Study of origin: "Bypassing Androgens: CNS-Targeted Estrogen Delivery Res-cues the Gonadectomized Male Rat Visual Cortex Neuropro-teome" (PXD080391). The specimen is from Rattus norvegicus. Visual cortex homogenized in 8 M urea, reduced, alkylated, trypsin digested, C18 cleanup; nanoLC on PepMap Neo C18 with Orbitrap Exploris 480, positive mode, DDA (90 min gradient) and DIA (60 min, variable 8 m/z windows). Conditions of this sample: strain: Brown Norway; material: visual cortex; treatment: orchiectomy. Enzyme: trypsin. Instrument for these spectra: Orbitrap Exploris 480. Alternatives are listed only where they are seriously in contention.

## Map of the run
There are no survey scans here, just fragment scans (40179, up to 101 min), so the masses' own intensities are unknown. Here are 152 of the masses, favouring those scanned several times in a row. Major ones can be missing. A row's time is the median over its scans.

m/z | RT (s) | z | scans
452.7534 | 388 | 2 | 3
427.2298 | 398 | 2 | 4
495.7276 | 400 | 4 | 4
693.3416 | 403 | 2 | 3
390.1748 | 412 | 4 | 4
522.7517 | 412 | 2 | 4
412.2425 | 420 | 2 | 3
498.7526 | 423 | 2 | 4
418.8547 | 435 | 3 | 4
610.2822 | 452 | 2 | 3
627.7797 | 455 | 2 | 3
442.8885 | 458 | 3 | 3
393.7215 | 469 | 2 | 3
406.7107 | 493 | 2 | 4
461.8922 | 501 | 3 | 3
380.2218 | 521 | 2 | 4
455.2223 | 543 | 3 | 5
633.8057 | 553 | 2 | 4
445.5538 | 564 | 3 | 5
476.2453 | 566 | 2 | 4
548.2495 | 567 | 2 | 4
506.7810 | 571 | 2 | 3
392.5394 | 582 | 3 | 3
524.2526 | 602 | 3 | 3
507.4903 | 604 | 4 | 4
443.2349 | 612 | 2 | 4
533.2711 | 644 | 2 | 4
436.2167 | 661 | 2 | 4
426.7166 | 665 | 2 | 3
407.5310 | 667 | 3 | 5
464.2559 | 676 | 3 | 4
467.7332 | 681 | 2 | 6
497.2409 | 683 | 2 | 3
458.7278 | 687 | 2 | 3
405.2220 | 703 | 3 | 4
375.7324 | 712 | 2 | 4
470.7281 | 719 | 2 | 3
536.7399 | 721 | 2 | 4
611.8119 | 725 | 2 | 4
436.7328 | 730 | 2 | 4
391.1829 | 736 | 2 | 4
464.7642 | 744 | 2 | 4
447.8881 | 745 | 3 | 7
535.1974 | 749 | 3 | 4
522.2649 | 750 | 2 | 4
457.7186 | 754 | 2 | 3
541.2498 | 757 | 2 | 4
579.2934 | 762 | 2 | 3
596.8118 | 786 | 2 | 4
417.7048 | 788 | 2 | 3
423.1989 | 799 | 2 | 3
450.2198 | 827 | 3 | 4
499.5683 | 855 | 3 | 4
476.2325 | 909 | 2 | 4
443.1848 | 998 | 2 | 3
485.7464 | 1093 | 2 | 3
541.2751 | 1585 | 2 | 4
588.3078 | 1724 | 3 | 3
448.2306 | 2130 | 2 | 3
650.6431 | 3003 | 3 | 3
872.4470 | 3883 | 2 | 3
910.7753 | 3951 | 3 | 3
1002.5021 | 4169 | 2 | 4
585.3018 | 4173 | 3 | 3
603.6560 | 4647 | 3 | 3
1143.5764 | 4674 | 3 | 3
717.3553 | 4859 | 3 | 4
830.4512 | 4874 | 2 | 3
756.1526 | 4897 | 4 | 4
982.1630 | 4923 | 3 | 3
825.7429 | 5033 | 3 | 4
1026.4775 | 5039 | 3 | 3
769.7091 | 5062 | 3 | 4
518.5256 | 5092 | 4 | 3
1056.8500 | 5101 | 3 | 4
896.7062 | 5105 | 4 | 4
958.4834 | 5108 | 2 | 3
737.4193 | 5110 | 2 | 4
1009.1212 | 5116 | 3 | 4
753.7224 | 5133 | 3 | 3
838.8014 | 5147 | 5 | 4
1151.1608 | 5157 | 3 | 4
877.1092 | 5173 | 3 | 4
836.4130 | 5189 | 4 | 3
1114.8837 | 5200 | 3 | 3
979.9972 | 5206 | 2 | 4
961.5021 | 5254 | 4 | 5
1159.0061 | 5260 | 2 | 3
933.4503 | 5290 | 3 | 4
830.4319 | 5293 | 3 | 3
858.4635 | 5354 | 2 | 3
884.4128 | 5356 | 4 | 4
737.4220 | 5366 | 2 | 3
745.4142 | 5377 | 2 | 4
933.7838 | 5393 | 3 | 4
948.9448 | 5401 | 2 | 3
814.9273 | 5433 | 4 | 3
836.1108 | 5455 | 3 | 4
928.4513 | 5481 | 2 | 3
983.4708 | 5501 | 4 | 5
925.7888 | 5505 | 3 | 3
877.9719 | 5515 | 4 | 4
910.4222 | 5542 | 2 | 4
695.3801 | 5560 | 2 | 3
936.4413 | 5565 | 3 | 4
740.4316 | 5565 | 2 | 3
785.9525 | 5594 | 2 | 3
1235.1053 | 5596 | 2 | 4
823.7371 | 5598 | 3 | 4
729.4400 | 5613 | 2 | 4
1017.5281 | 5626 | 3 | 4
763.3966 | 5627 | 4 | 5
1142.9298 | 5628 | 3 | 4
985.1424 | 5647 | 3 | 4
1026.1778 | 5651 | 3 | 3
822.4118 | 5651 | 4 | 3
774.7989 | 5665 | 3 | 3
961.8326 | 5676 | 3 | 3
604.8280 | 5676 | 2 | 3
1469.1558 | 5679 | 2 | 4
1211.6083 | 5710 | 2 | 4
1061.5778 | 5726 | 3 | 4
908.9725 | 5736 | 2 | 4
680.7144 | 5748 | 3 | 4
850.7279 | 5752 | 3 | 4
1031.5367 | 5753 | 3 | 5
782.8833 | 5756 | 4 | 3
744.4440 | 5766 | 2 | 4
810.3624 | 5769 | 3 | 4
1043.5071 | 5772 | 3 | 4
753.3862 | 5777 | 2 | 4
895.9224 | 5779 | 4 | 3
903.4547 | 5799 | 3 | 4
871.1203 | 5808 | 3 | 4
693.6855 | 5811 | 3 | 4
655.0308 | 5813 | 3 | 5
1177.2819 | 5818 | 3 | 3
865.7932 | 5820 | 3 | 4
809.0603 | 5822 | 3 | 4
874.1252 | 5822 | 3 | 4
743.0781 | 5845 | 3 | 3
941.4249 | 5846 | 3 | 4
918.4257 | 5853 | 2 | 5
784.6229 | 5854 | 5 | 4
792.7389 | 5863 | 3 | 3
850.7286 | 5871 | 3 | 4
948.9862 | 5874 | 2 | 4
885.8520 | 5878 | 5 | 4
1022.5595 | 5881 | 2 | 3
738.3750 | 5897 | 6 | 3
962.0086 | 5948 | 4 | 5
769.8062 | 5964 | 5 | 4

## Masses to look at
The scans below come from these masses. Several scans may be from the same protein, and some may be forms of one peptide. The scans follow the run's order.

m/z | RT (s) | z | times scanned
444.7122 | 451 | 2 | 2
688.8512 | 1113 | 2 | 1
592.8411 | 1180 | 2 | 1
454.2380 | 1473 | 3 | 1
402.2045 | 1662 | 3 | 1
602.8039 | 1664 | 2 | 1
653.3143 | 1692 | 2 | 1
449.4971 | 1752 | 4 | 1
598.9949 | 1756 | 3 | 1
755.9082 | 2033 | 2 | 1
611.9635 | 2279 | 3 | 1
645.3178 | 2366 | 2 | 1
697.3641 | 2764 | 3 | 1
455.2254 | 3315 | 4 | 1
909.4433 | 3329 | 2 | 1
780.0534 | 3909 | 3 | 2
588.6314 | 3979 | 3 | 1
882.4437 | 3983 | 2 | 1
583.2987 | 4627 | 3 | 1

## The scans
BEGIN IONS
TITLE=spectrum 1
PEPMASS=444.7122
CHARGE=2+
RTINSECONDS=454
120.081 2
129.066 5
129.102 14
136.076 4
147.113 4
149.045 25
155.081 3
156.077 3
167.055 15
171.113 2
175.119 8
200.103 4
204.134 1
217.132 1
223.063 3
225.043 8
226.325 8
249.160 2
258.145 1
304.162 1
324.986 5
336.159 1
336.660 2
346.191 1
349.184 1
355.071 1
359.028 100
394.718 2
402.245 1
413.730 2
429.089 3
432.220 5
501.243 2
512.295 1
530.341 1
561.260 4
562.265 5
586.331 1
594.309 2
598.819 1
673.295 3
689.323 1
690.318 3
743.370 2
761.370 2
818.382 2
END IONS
Leading candidate: AGAQEGAER
Confidence: 0.90
Runners-up: none
Assignments: b2 (129.066), y1 (175.119), b3 (200.103), y2 (304.162), y6-H2O++ (336.159), y4 (432.220), y5 (561.260), y6 (689.323)

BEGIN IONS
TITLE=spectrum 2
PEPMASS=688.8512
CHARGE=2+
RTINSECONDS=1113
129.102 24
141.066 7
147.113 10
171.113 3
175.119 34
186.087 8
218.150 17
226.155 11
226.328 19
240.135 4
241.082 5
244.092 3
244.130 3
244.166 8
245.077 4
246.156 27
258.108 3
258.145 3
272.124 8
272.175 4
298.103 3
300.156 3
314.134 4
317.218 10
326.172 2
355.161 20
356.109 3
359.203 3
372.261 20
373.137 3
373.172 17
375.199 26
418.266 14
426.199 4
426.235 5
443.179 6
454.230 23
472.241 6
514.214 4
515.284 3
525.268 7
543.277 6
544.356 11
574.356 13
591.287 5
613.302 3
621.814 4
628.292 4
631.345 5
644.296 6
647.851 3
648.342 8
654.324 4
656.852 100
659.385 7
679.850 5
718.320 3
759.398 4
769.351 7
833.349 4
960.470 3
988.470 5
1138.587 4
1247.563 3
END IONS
Leading candidate: LM(ox)RDADDLQKR
Confidence: 0.90
Runners-up: none
Assignments: y1 (175.119), y4 (544.356), b6-CH4SO (654.324), prec-CH4SO++ (656.852), y5 (659.385), prec-H2O++ (679.850), b6 (718.320), b7-CH4SO (769.351), b7 (833.349), y8 (960.470), b10-CH4SO (1138.587)
Another precursor seems to contribute: ANEEDEQEEGGDGASGDPKK/3 at m/z 687.95, with y1 (147.113), b2 (186.087), y3 (372.261), y6 (631.345), y8 (759.398), y11 (988.470)

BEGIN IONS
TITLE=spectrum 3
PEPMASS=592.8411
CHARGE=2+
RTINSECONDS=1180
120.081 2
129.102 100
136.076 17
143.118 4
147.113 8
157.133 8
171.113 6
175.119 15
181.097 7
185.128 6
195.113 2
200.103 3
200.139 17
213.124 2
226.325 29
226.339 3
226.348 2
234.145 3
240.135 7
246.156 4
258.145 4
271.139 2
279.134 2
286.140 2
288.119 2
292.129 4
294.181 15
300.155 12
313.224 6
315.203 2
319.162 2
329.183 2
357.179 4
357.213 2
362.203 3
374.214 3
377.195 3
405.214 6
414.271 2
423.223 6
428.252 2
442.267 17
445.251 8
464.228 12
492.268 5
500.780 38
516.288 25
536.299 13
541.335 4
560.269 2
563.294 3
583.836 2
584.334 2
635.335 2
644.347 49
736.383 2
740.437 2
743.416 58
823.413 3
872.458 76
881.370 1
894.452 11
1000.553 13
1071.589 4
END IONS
Leading candidate: LAKEVQAAQAR
Confidence: 0.99
Runners-up: none
Assignments: a2 (157.133), y1 (175.119), b2 (185.128), QA internal (200.103), AK internal (200.139), KE-H2O internal (240.135), y2 (246.156), KE internal (258.145), QAA internal (271.139), b3 (313.224), AKE internal (329.183), EVQ internal (357.179), KEV internal (357.213), b7-NH3++ (362.203), y3 (374.214), a4 (414.271), AKEV internal (428.252), b4 (442.267), y4 (445.251), y9-NH3++ (492.268), y9++ (500.780), y5 (516.288), y10++ (536.299), b5 (541.335), prec-H2O++ (583.836), prec-NH3++ (584.334), y6 (644.347), b7 (740.437), y7 (743.416), y8 (872.458), y9 (1000.553), y10 (1071.589)
Another precursor seems to contribute: YQASTSNTVSK/2 at m/z 593.29, with y1 (147.113), y2 (234.145), b2 (292.129), y6 (635.335), y7 (736.383), y8 (823.413), y9 (894.452)

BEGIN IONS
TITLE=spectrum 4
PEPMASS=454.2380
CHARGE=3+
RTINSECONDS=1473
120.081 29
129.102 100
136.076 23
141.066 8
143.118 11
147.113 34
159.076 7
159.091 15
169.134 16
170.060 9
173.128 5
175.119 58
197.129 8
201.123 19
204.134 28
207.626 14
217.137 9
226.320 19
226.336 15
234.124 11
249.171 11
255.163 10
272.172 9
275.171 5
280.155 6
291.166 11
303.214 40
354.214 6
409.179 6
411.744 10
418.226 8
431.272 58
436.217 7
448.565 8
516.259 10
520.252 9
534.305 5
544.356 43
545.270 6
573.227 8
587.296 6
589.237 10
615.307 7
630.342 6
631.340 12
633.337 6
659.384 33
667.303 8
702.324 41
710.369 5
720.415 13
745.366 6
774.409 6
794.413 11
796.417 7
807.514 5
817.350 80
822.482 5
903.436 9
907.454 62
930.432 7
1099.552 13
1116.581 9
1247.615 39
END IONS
Against scan 2, this peptide measures about 16.00 Da lighter. The peaks in common include scan 2's y1, y4 and y5. Shifted by that mass: that scan's b6 to 702.324, b7 to 817.350.
Leading candidate: LMRDADDLQKR
Confidence: 0.99
Runners-up: none
Assignments: y1 (175.119), y3-NH3++ (207.626), a2 (217.137), y2 (303.214), b7++ (409.179), y3 (431.272), prec-NH3+++ (448.565), b4 (516.259), y4 (544.356), b5 (587.296), y10-H2O++ (615.307), y5 (659.384), b6 (702.324), y6 (774.409), b7 (817.350), b8 (930.432), y9-NH3 (1099.552), y9 (1116.581), y10 (1247.615)

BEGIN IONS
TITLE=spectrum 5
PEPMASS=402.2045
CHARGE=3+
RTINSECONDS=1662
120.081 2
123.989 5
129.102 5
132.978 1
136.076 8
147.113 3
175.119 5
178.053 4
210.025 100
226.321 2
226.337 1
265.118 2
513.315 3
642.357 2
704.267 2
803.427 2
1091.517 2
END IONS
Leading candidate: LMRDADDLQK
Confidence: 0.60
Runners-up: none
Assignments: y1-H2O (129.102), y1 (147.113), y9 (1091.517)

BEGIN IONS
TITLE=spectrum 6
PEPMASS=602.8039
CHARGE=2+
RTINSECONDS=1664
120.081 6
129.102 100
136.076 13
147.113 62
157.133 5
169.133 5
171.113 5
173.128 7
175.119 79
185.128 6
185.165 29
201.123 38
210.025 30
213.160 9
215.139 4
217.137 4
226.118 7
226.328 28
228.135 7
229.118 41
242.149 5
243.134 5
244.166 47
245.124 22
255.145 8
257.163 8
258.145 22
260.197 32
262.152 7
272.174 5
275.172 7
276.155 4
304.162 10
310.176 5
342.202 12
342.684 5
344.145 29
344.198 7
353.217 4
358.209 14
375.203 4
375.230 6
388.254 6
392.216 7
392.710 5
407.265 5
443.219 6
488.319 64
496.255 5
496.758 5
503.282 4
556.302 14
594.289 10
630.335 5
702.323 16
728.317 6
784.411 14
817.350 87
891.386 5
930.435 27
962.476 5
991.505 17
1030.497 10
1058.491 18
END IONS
Relative to scan 4, this peptide measures about 156.10 Da lighter. Shared peaks include scan 4's b6, b7 and b8. Shifted by that mass: that scan's y2 to 147.113 (y1 here), y3 to 275.172 (y2 here), y4 to 388.254 (y3 here), y5 to 503.282 (y4 here).
Leading candidate: LMRDADDLQK
Confidence: 0.90
Runners-up: none
Assignments: y1-H2O (129.102), y1 (147.113), a2 (217.137), y2-H2O (257.163), y2-NH3 (258.145), y2 (275.172), DDL internal (344.145), y3 (388.254), y4 (503.282), prec-NH3++ (594.289), b6 (702.323), b7 (817.350), b8 (930.435), a9 (1030.497), b9 (1058.491)

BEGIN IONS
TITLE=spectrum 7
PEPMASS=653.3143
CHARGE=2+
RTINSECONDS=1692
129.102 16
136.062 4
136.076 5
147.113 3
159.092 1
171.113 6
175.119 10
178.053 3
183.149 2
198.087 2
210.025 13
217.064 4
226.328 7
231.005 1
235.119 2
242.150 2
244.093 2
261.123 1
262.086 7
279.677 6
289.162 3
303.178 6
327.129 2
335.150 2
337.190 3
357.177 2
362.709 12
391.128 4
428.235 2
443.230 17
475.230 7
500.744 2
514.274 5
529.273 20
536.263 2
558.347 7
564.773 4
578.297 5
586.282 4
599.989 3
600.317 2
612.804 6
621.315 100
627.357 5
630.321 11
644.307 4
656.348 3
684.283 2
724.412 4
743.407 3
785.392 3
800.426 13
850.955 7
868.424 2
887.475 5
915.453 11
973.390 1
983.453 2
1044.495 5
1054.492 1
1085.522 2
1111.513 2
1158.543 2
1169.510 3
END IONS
Leading candidate: LGADM(ox)EDLRNR
Confidence: 0.90
Runners-up: none
Assignments: b2 (171.113), y1 (175.119), b3 (242.150), y2 (289.162), y5++ (337.190), b4 (357.177), y3-NH3 (428.235), y7-CH4SO++ (443.230), y7++ (475.230), y4 (558.347), prec-CH4SO++ (621.315), prec-H2O++ (644.307), y5-NH3 (656.348), b7-CH4SO (684.283), y6-NH3 (785.392)
Another precursor seems to contribute: M(ox)NEDGLTPEQR/2 at m/z 653.29, with b2 (262.086), y2 (303.178), b3 (391.128), y4 (529.273), y5 (630.321), y6 (743.407), y7 (800.426), y8 (915.453), y9 (1044.495), y10 (1158.543)

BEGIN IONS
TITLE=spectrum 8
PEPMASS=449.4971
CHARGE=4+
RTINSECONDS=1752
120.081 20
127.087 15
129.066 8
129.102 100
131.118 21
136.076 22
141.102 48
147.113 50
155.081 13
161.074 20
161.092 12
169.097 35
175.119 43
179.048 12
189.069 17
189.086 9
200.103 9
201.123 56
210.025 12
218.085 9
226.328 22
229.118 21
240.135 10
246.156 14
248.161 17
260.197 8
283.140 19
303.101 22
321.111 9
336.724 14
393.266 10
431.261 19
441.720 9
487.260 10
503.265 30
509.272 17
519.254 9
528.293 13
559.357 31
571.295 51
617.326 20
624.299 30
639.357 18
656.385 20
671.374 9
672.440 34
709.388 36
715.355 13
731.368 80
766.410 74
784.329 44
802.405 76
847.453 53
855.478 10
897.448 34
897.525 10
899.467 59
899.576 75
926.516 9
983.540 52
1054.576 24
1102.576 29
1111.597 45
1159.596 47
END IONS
Leading candidate: QRTANLGAGAAQPLRDR
Confidence: 0.99
Runners-up: none
Assignments: y1 (175.119), b5 (571.295), y5-NH3 (639.357), y5 (656.385), y7 (855.478), y8 (926.516), y9 (983.540), y10 (1054.576), y11 (1111.597)

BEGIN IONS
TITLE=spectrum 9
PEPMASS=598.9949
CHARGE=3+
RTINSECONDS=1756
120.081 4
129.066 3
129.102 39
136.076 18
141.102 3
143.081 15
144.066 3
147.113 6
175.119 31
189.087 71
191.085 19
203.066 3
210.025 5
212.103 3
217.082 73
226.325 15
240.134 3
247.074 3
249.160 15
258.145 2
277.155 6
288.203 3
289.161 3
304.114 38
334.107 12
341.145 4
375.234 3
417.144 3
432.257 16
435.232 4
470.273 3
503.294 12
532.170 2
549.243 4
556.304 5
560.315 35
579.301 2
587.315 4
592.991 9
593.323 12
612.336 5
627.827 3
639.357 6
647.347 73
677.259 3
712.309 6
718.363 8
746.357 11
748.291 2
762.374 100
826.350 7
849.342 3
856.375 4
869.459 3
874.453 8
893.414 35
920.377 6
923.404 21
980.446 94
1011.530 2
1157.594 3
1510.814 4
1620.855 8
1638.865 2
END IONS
Leading candidate: QRTANLGAGAAQPLRDR
Confidence: 0.90
Runners-up: none
Assignments: y1 (175.119), b9++ (435.232), y11++ (556.304), prec-H2O+++ (592.991), prec-NH3+++ (593.323), y5-NH3 (639.357), b9 (869.459), b11 (1011.530), y15 (1510.814), b16 (1620.855)
Another precursor seems to contribute: RQQEGFKPNYMENR/3 at m/z 599.62, with y2 (289.161), y4 (549.243), y5 (712.309), b6 (746.357), y6 (826.350), b7 (874.453), y7 (923.404)

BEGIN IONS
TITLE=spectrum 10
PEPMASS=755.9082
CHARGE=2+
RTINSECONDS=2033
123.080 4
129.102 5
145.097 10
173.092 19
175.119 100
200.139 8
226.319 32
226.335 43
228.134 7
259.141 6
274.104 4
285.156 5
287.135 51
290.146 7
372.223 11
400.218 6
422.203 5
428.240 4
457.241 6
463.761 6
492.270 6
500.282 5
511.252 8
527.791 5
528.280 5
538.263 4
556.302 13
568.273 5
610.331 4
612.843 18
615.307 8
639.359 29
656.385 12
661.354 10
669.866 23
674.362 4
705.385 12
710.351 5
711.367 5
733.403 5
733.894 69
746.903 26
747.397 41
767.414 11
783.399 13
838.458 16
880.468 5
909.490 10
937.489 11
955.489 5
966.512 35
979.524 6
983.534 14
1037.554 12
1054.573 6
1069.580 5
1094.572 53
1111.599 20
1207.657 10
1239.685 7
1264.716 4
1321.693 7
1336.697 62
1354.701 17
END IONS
Compared with scan 8, this peptide measures about 284.16 Da lighter. The peaks in common include that scan's y1, y5, y9, y10 and y11. Shifted by that mass: that scan's b5 to 287.135 (b3 here).
Leading candidate: TANLGAGAAQPLRDR
Confidence: 0.99
Runners-up: none
Assignments: a2 (145.097), b2 (173.092), y1 (175.119), NL-CO internal (200.139), NL internal (228.134), a3 (259.141), NLG internal (285.156), b3 (287.135), y2 (290.146), a4 (372.223), b4 (400.218), y7++ (428.240), b5 (457.241), y8++ (463.761), y9++ (492.270), a6 (500.282), b6-NH3 (511.252), y10++ (527.791), b6 (528.280), y11++ (556.302), b7-NH3 (568.273), y12++ (612.843), y5-NH3 (639.359), y5 (656.385), y13-NH3++ (661.354), y13++ (669.866), y14++ (705.385), b9-NH3 (710.351), prec-H2O++ (746.903), prec-NH3++ (747.397), y6-NH3 (767.414), y7-NH3 (838.458), y8-NH3 (909.490), y9-NH3 (966.512), y9 (983.534), y10-NH3 (1037.554), y10 (1054.573), y11-NH3 (1094.572), y11 (1111.599), y12-NH3 (1207.657), y13-NH3 (1321.693), b14 (1336.697)

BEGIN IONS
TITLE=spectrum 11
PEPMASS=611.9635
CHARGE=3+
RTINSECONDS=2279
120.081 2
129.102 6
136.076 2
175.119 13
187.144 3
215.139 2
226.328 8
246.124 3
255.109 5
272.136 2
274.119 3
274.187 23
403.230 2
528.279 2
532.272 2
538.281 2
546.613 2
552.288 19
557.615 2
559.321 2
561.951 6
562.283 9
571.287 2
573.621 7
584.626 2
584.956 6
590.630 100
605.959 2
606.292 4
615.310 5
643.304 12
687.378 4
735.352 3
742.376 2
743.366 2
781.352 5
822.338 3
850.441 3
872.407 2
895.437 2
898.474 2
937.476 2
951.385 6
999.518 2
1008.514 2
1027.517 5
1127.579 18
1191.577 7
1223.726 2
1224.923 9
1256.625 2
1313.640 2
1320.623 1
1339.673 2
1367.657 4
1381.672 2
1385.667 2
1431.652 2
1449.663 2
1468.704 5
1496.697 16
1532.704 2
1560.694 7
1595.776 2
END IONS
Leading candidate: DRLEEVREQM(ox)EEVR
Confidence: 0.99
Runners-up: none
Assignments: y1 (175.119), b2-NH3 (255.109), b2 (272.136), y2 (274.187), y3 (403.230), RLEE internal (528.279), y4 (532.272), y13+++ (573.621), prec-CH4SO+++ (590.630), prec-H2O+++ (605.959), prec-NH3+++ (606.292), a5 (615.310), b5 (643.304), b6 (742.376), y6-CH4SO (743.366), y7-CH4SO (872.407), b7 (898.474), a8 (999.518), b8 (1027.517), y9-CH4SO (1127.579), y9 (1191.577), y10-CH4SO (1256.625), y10 (1320.623), b11-CH4SO (1367.657), y11-CH4SO (1385.667), b11 (1431.652), y11 (1449.663), b12-CH4SO (1496.697), a12 (1532.704), b12 (1560.694), b13-CH4SO (1595.776)

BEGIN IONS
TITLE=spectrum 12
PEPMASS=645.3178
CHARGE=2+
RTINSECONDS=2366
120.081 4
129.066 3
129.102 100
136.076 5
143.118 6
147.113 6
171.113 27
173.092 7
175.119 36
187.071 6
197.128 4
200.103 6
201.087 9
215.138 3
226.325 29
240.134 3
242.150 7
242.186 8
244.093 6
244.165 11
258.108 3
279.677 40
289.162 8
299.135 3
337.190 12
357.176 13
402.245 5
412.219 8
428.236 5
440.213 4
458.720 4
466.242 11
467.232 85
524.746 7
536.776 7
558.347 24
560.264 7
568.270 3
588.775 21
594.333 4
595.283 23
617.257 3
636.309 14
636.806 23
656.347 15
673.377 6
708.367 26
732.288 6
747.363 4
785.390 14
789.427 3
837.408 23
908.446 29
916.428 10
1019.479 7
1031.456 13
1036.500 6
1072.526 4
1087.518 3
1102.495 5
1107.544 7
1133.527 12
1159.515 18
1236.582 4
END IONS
Compared with scan 7, the neutral mass is about 15.99 Da lighter. Shared peaks include that scan's b2, b3, b4, y1, y2, y4 and y5++. Shifted by that mass, divided by the ion's charge: scan 7's y7++ to 467.232.
Leading candidate: LGADMEDLRNR
Confidence: 0.99
Runners-up: none
Assignments: GA internal (129.066), a2 (143.118), b2 (171.113), y1 (175.119), AD internal (187.071), b3 (242.150), GAD internal (244.093), y2 (289.162), y5++ (337.190), b4 (357.176), y3-NH3 (428.236), y7-NH3++ (458.720), y7++ (467.232), y8++ (524.746), y4 (558.347), y9++ (560.264), y10++ (588.775), b6 (617.257), prec-H2O++ (636.309), prec-NH3++ (636.806), y5-NH3 (656.347), y5 (673.377), b7 (732.288), y6-NH3 (785.390), y7-NH3 (916.428), y8-NH3 (1031.456), y9-NH3 (1102.495), y10-NH3 (1159.515)
Another precursor seems to contribute: LKQAKEEAQAEIEQYR/3 at m/z 645.34, with b2 (242.186), y3 (466.242), y4 (595.283), y5 (708.367), y6 (837.408), y7 (908.446), y8 (1036.500), y9 (1107.544), y10 (1236.582)

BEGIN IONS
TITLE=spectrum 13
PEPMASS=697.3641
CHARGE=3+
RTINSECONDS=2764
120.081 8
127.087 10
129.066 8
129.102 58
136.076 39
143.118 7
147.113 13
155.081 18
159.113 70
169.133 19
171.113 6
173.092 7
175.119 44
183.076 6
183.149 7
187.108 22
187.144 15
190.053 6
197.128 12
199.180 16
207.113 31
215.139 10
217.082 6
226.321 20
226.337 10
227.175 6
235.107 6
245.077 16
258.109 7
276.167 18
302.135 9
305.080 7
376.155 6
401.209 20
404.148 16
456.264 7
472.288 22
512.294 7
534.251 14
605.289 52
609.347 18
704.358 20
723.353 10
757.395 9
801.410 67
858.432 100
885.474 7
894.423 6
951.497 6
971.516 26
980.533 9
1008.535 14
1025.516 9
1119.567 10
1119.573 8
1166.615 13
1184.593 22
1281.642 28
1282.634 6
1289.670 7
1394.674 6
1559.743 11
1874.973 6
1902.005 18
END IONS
Leading candidate: AYKKELEEQLGPVAEETR
Confidence: 0.99
Runners-up: none
Assignments: GP-CO internal (127.087), Y immonium (136.076), LG-CO internal (143.118), GP internal (155.081), PV-CO internal (169.133), LG internal (171.113), y1 (175.119), PV internal (197.128), a2 (207.113), b2 (235.107), EQ internal (258.109), y2 (276.167), y7++ (401.209), y4 (534.251), y5 (605.289), y6 (704.358), y7 (801.410), y8 (858.432), y9 (971.516), b9 (1119.567), b11 (1289.670)

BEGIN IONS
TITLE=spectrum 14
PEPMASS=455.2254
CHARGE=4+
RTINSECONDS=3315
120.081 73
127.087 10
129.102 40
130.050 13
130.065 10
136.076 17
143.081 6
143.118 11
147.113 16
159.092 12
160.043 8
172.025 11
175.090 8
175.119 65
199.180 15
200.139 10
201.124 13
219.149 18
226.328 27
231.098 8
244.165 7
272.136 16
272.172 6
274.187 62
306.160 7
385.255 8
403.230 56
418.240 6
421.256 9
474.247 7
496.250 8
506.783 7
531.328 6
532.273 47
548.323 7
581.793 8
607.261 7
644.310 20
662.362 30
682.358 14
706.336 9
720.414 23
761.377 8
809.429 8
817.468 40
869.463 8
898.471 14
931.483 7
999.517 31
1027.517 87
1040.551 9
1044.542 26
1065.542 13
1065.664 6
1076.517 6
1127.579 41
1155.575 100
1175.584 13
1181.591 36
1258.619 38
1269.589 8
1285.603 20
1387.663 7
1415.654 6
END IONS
Relative to scan 11, the neutral mass is about 16.00 Da lighter. Recurring here: that scan's b2, b7, b8, y1, y2, y3 and y4. Shifted by that mass: that scan's b11 to 1415.654, y9 to 1175.584.
Leading candidate: DRLEEVREQMEEVR
Confidence: 0.99
Runners-up: none
Assignments: y1 (175.119), b2 (272.136), y2 (274.187), y3 (403.230), b4-H2O (496.250), y4 (532.273), y10-NH3++ (644.310), b7 (898.471), a8 (999.517), b8 (1027.517), y8 (1076.517), a9 (1127.579), b9 (1155.575), y9 (1175.584), b10-NH3 (1269.589), a11 (1387.663), b11 (1415.654)

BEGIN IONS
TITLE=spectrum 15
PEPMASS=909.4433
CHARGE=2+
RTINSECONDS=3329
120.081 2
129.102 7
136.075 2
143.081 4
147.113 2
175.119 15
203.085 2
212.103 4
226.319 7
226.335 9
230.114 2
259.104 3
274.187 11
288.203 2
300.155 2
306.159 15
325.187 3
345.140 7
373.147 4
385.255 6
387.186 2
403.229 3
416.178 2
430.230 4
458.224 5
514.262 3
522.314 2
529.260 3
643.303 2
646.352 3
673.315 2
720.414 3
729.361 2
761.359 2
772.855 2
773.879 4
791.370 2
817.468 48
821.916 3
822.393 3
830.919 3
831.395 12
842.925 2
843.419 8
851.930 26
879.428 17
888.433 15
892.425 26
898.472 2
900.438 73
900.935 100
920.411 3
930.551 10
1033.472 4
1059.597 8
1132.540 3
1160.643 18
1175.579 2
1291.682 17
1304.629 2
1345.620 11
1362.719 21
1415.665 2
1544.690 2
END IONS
The same neutral mass as scan 14, at another charge and at about the same time. The peaks in common include that scan's b7, b11, y1, y2, y3 and y9.
Leading candidate: DRLEEVREQMEEVR
Confidence: 0.99
Runners-up: none
Assignments: y1 (175.119), y2 (274.187), y3 (403.229), b4 (514.262), b5 (643.303), b12++ (772.855), y12++ (773.879), y6 (791.370), b13++ (822.393), y13-H2O++ (842.925), y13-NH3++ (843.419), y13++ (851.930), b7 (898.472), prec-H2O++ (900.438), prec-NH3++ (900.935), y7 (920.411), y9 (1175.579), y10 (1304.629), b11 (1415.665), b12 (1544.690)

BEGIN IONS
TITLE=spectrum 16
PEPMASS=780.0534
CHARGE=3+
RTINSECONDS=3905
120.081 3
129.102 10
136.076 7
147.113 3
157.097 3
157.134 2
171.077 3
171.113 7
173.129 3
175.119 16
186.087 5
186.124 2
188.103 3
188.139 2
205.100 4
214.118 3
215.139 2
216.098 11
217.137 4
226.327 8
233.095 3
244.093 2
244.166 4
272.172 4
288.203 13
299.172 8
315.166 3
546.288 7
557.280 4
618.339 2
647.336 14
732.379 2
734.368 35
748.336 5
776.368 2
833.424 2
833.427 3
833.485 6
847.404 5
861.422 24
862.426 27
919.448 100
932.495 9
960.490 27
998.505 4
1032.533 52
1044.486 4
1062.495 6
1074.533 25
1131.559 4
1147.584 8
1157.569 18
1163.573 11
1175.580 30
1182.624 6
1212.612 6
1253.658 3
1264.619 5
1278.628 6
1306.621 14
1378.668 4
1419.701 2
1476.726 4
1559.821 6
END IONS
Leading candidate: LGQYRNEVNTMLGQSTEELR
Confidence: 0.99
Runners-up: none
Assignments: Y immonium (136.076), b2 (171.113), y1 (175.119), GQ internal (186.087), VN-CO internal (186.124), NT-CO internal (188.103), TM-CO internal (205.100), VN internal (214.118), NT internal (216.098), TM internal (233.095), NE internal (244.093), y2 (288.203), b3 (299.172), y5-H2O++ (315.166), y4 (546.288), b5 (618.339), y5 (647.336), b6 (732.379), y6 (734.368), a7 (833.427), b7 (861.422), y7 (862.426), y8 (919.448), a8 (932.495), b8 (960.490), y9 (1032.533), b9 (1074.533), a10 (1147.584), b10-H2O (1157.569), y10 (1163.573), b10 (1175.580), y11 (1264.619), a11 (1278.628), b11 (1306.621), y12 (1378.668), b12 (1419.701), b13 (1476.726)

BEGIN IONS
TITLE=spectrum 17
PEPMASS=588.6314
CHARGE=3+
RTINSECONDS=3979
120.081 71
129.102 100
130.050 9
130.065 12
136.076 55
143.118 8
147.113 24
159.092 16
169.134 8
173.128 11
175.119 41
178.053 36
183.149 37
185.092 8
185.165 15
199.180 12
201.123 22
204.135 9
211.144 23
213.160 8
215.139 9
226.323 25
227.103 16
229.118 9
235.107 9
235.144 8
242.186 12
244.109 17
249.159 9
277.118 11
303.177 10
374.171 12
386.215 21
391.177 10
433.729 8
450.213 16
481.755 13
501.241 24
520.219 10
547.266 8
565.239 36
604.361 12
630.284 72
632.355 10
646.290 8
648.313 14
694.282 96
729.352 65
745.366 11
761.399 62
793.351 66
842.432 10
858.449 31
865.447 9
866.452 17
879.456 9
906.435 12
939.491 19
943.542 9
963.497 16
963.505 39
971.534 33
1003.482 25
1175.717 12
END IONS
Leading candidate: IKGWFEPLVEDM(ox)QR
Confidence: 0.99
Runners-up: none
Assignments: F immonium (120.081), W immonium (159.092), y1 (175.119), b2 (242.186), y2 (303.177), FEP internal (374.171), y3-CH4SO (386.215), GWF internal (391.177), y3 (450.213), y4-CH4SO (501.241), GWFE internal (520.219), y4 (565.239), a5 (604.361), y5-CH4SO (630.284), b5 (632.355), y5 (694.282), y6-CH4SO (729.352), b6 (761.399), y6 (793.351), y7-CH4SO (842.432), b7 (858.449), y7 (906.435), y8-CH4SO (939.491), a8 (943.542), b8 (971.534), y8 (1003.482)

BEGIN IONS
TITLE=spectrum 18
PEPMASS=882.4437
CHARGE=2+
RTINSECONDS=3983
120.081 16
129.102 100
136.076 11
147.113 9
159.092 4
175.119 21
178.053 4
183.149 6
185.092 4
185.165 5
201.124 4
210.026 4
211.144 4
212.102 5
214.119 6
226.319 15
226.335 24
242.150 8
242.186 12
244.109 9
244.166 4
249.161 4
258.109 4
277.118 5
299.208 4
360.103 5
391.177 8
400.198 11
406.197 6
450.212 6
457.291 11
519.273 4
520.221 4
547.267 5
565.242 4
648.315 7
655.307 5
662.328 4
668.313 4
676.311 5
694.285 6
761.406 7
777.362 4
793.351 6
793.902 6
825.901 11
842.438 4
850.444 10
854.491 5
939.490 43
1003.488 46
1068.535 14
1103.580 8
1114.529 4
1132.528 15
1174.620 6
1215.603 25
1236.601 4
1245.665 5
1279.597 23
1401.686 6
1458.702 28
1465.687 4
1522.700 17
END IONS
Same neutral mass as scan 17, at another charge and at about the same time. The peaks in common include that scan's b2, b6, y1, y3, y4, y5, y6 and y8.
Leading candidate: IKGWFEPLVEDM(ox)QR
Confidence: 0.99
Runners-up: none
Assignments: F immonium (120.081), W immonium (159.092), y1 (175.119), b2 (242.186), b3 (299.208), GWF internal (391.177), y3 (450.212), KGWF internal (519.273), GWFE internal (520.221), y4 (565.242), y5 (694.285), b6 (761.406), y6 (793.351), y13-CH4SO++ (793.902), y13++ (825.901), y7-CH4SO (842.438), prec-CH4SO++ (850.444), y8-CH4SO (939.490), y8 (1003.488), y9-CH4SO (1068.535), y9-H2O (1114.529), y9 (1132.528), y10-CH4SO (1215.603), y10 (1279.597), y11-CH4SO (1401.686), y12-CH4SO (1458.702), y11 (1465.687), y12 (1522.700)

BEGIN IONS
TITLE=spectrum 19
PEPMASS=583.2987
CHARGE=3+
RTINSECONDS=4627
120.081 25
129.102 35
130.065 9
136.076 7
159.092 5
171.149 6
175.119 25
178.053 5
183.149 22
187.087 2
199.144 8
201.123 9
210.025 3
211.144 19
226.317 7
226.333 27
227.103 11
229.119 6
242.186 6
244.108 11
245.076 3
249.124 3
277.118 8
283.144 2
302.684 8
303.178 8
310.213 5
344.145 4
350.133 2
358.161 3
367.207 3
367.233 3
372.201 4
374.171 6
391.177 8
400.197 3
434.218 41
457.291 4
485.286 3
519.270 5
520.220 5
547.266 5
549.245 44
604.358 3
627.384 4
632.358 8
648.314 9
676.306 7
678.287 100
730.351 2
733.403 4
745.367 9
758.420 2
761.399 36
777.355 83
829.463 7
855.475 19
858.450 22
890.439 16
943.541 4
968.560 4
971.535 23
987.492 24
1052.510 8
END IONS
Relative to scan 17, the neutral mass is about 16.00 Da lighter. Recurring here: scan 17's b2, b5, b6, b7, b8, y1 and y2. Moved by the same mass: scan 17's y3 to 434.218, y4 to 549.245, y5 to 678.287, y6 to 777.355, y7 to 890.439.
Leading candidate: IKGWFEPLVEDMQR
Confidence: 0.99
Runners-up: none
Assignments: F immonium (120.081), W immonium (159.092), y1 (175.119), PL-CO internal (183.149), VE-CO internal (201.123), PL internal (211.144), EP internal (227.103), VE internal (229.119), b2 (242.186), GW internal (244.108), ED internal (245.076), FE-CO internal (249.124), FE internal (277.118), y2 (303.178), PLV internal (310.213), VED internal (344.145), b6-H2O++ (372.201), FEP internal (374.171), GWF internal (391.177), y3 (434.218), a4 (457.291), b4 (485.286), KGWF internal (519.270), GWFE internal (520.220), y4 (549.245), a5 (604.358), b5 (632.358), y5 (678.287), a6 (733.403), b6 (761.399), y6 (777.355), b7 (858.450), y7 (890.439), a8 (943.541), b8 (971.535), y8 (987.492)
Another precursor seems to contribute: VVLPMELPIR/2 at m/z 583.85, with b2 (199.144), y5 (627.384), y6 (758.420), y7 (855.475), y8 (968.560)

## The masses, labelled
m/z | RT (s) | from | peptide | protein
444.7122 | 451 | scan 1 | AGAQEGAER | Apoe
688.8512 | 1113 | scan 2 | LM(ox)RDADDLQKR | Apoe
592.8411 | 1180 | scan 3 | LAKEVQAAQAR | Apoe
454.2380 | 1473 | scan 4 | LMRDADDLQKR | Apoe
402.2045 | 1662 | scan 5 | LMRDADDLQK (uncertain) | Apoe, if the peptide is right
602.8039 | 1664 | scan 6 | LMRDADDLQK | Apoe
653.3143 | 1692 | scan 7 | LGADM(ox)EDLRNR | Apoe
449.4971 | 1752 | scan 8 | QRTANLGAGAAQPLRDR | Apoe
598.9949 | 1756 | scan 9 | QRTANLGAGAAQPLRDR | Apoe
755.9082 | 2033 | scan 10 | TANLGAGAAQPLRDR | Apoe
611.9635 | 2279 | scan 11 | DRLEEVREQM(ox)EEVR | Apoe
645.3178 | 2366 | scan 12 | LGADMEDLRNR | Apoe
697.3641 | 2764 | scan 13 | AYKKELEEQLGPVAEETR | Apoe
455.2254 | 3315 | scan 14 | DRLEEVREQMEEVR | Apoe
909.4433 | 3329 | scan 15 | DRLEEVREQMEEVR | Apoe
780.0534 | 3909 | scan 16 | LGQYRNEVNTMLGQSTEELR | Apoe
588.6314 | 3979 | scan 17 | IKGWFEPLVEDM(ox)QR | Apoe
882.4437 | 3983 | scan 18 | IKGWFEPLVEDM(ox)QR | Apoe
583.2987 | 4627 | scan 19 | IKGWFEPLVEDMQR | Apoe

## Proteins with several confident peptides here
- Scans 1, 2, 3, 4, 6, 7, 8, 9, 10, 11, 12, 13, 14, 15, 16, 17, 18 and 19: 11 peptides of Apolipoprotein E (Apoe, P02650). These scans cover residues 83-100, 103-144, 158-168, 174-182, 200-216, 237-250 and 271-284 of its 312 residues. Scan 5 may belong here too.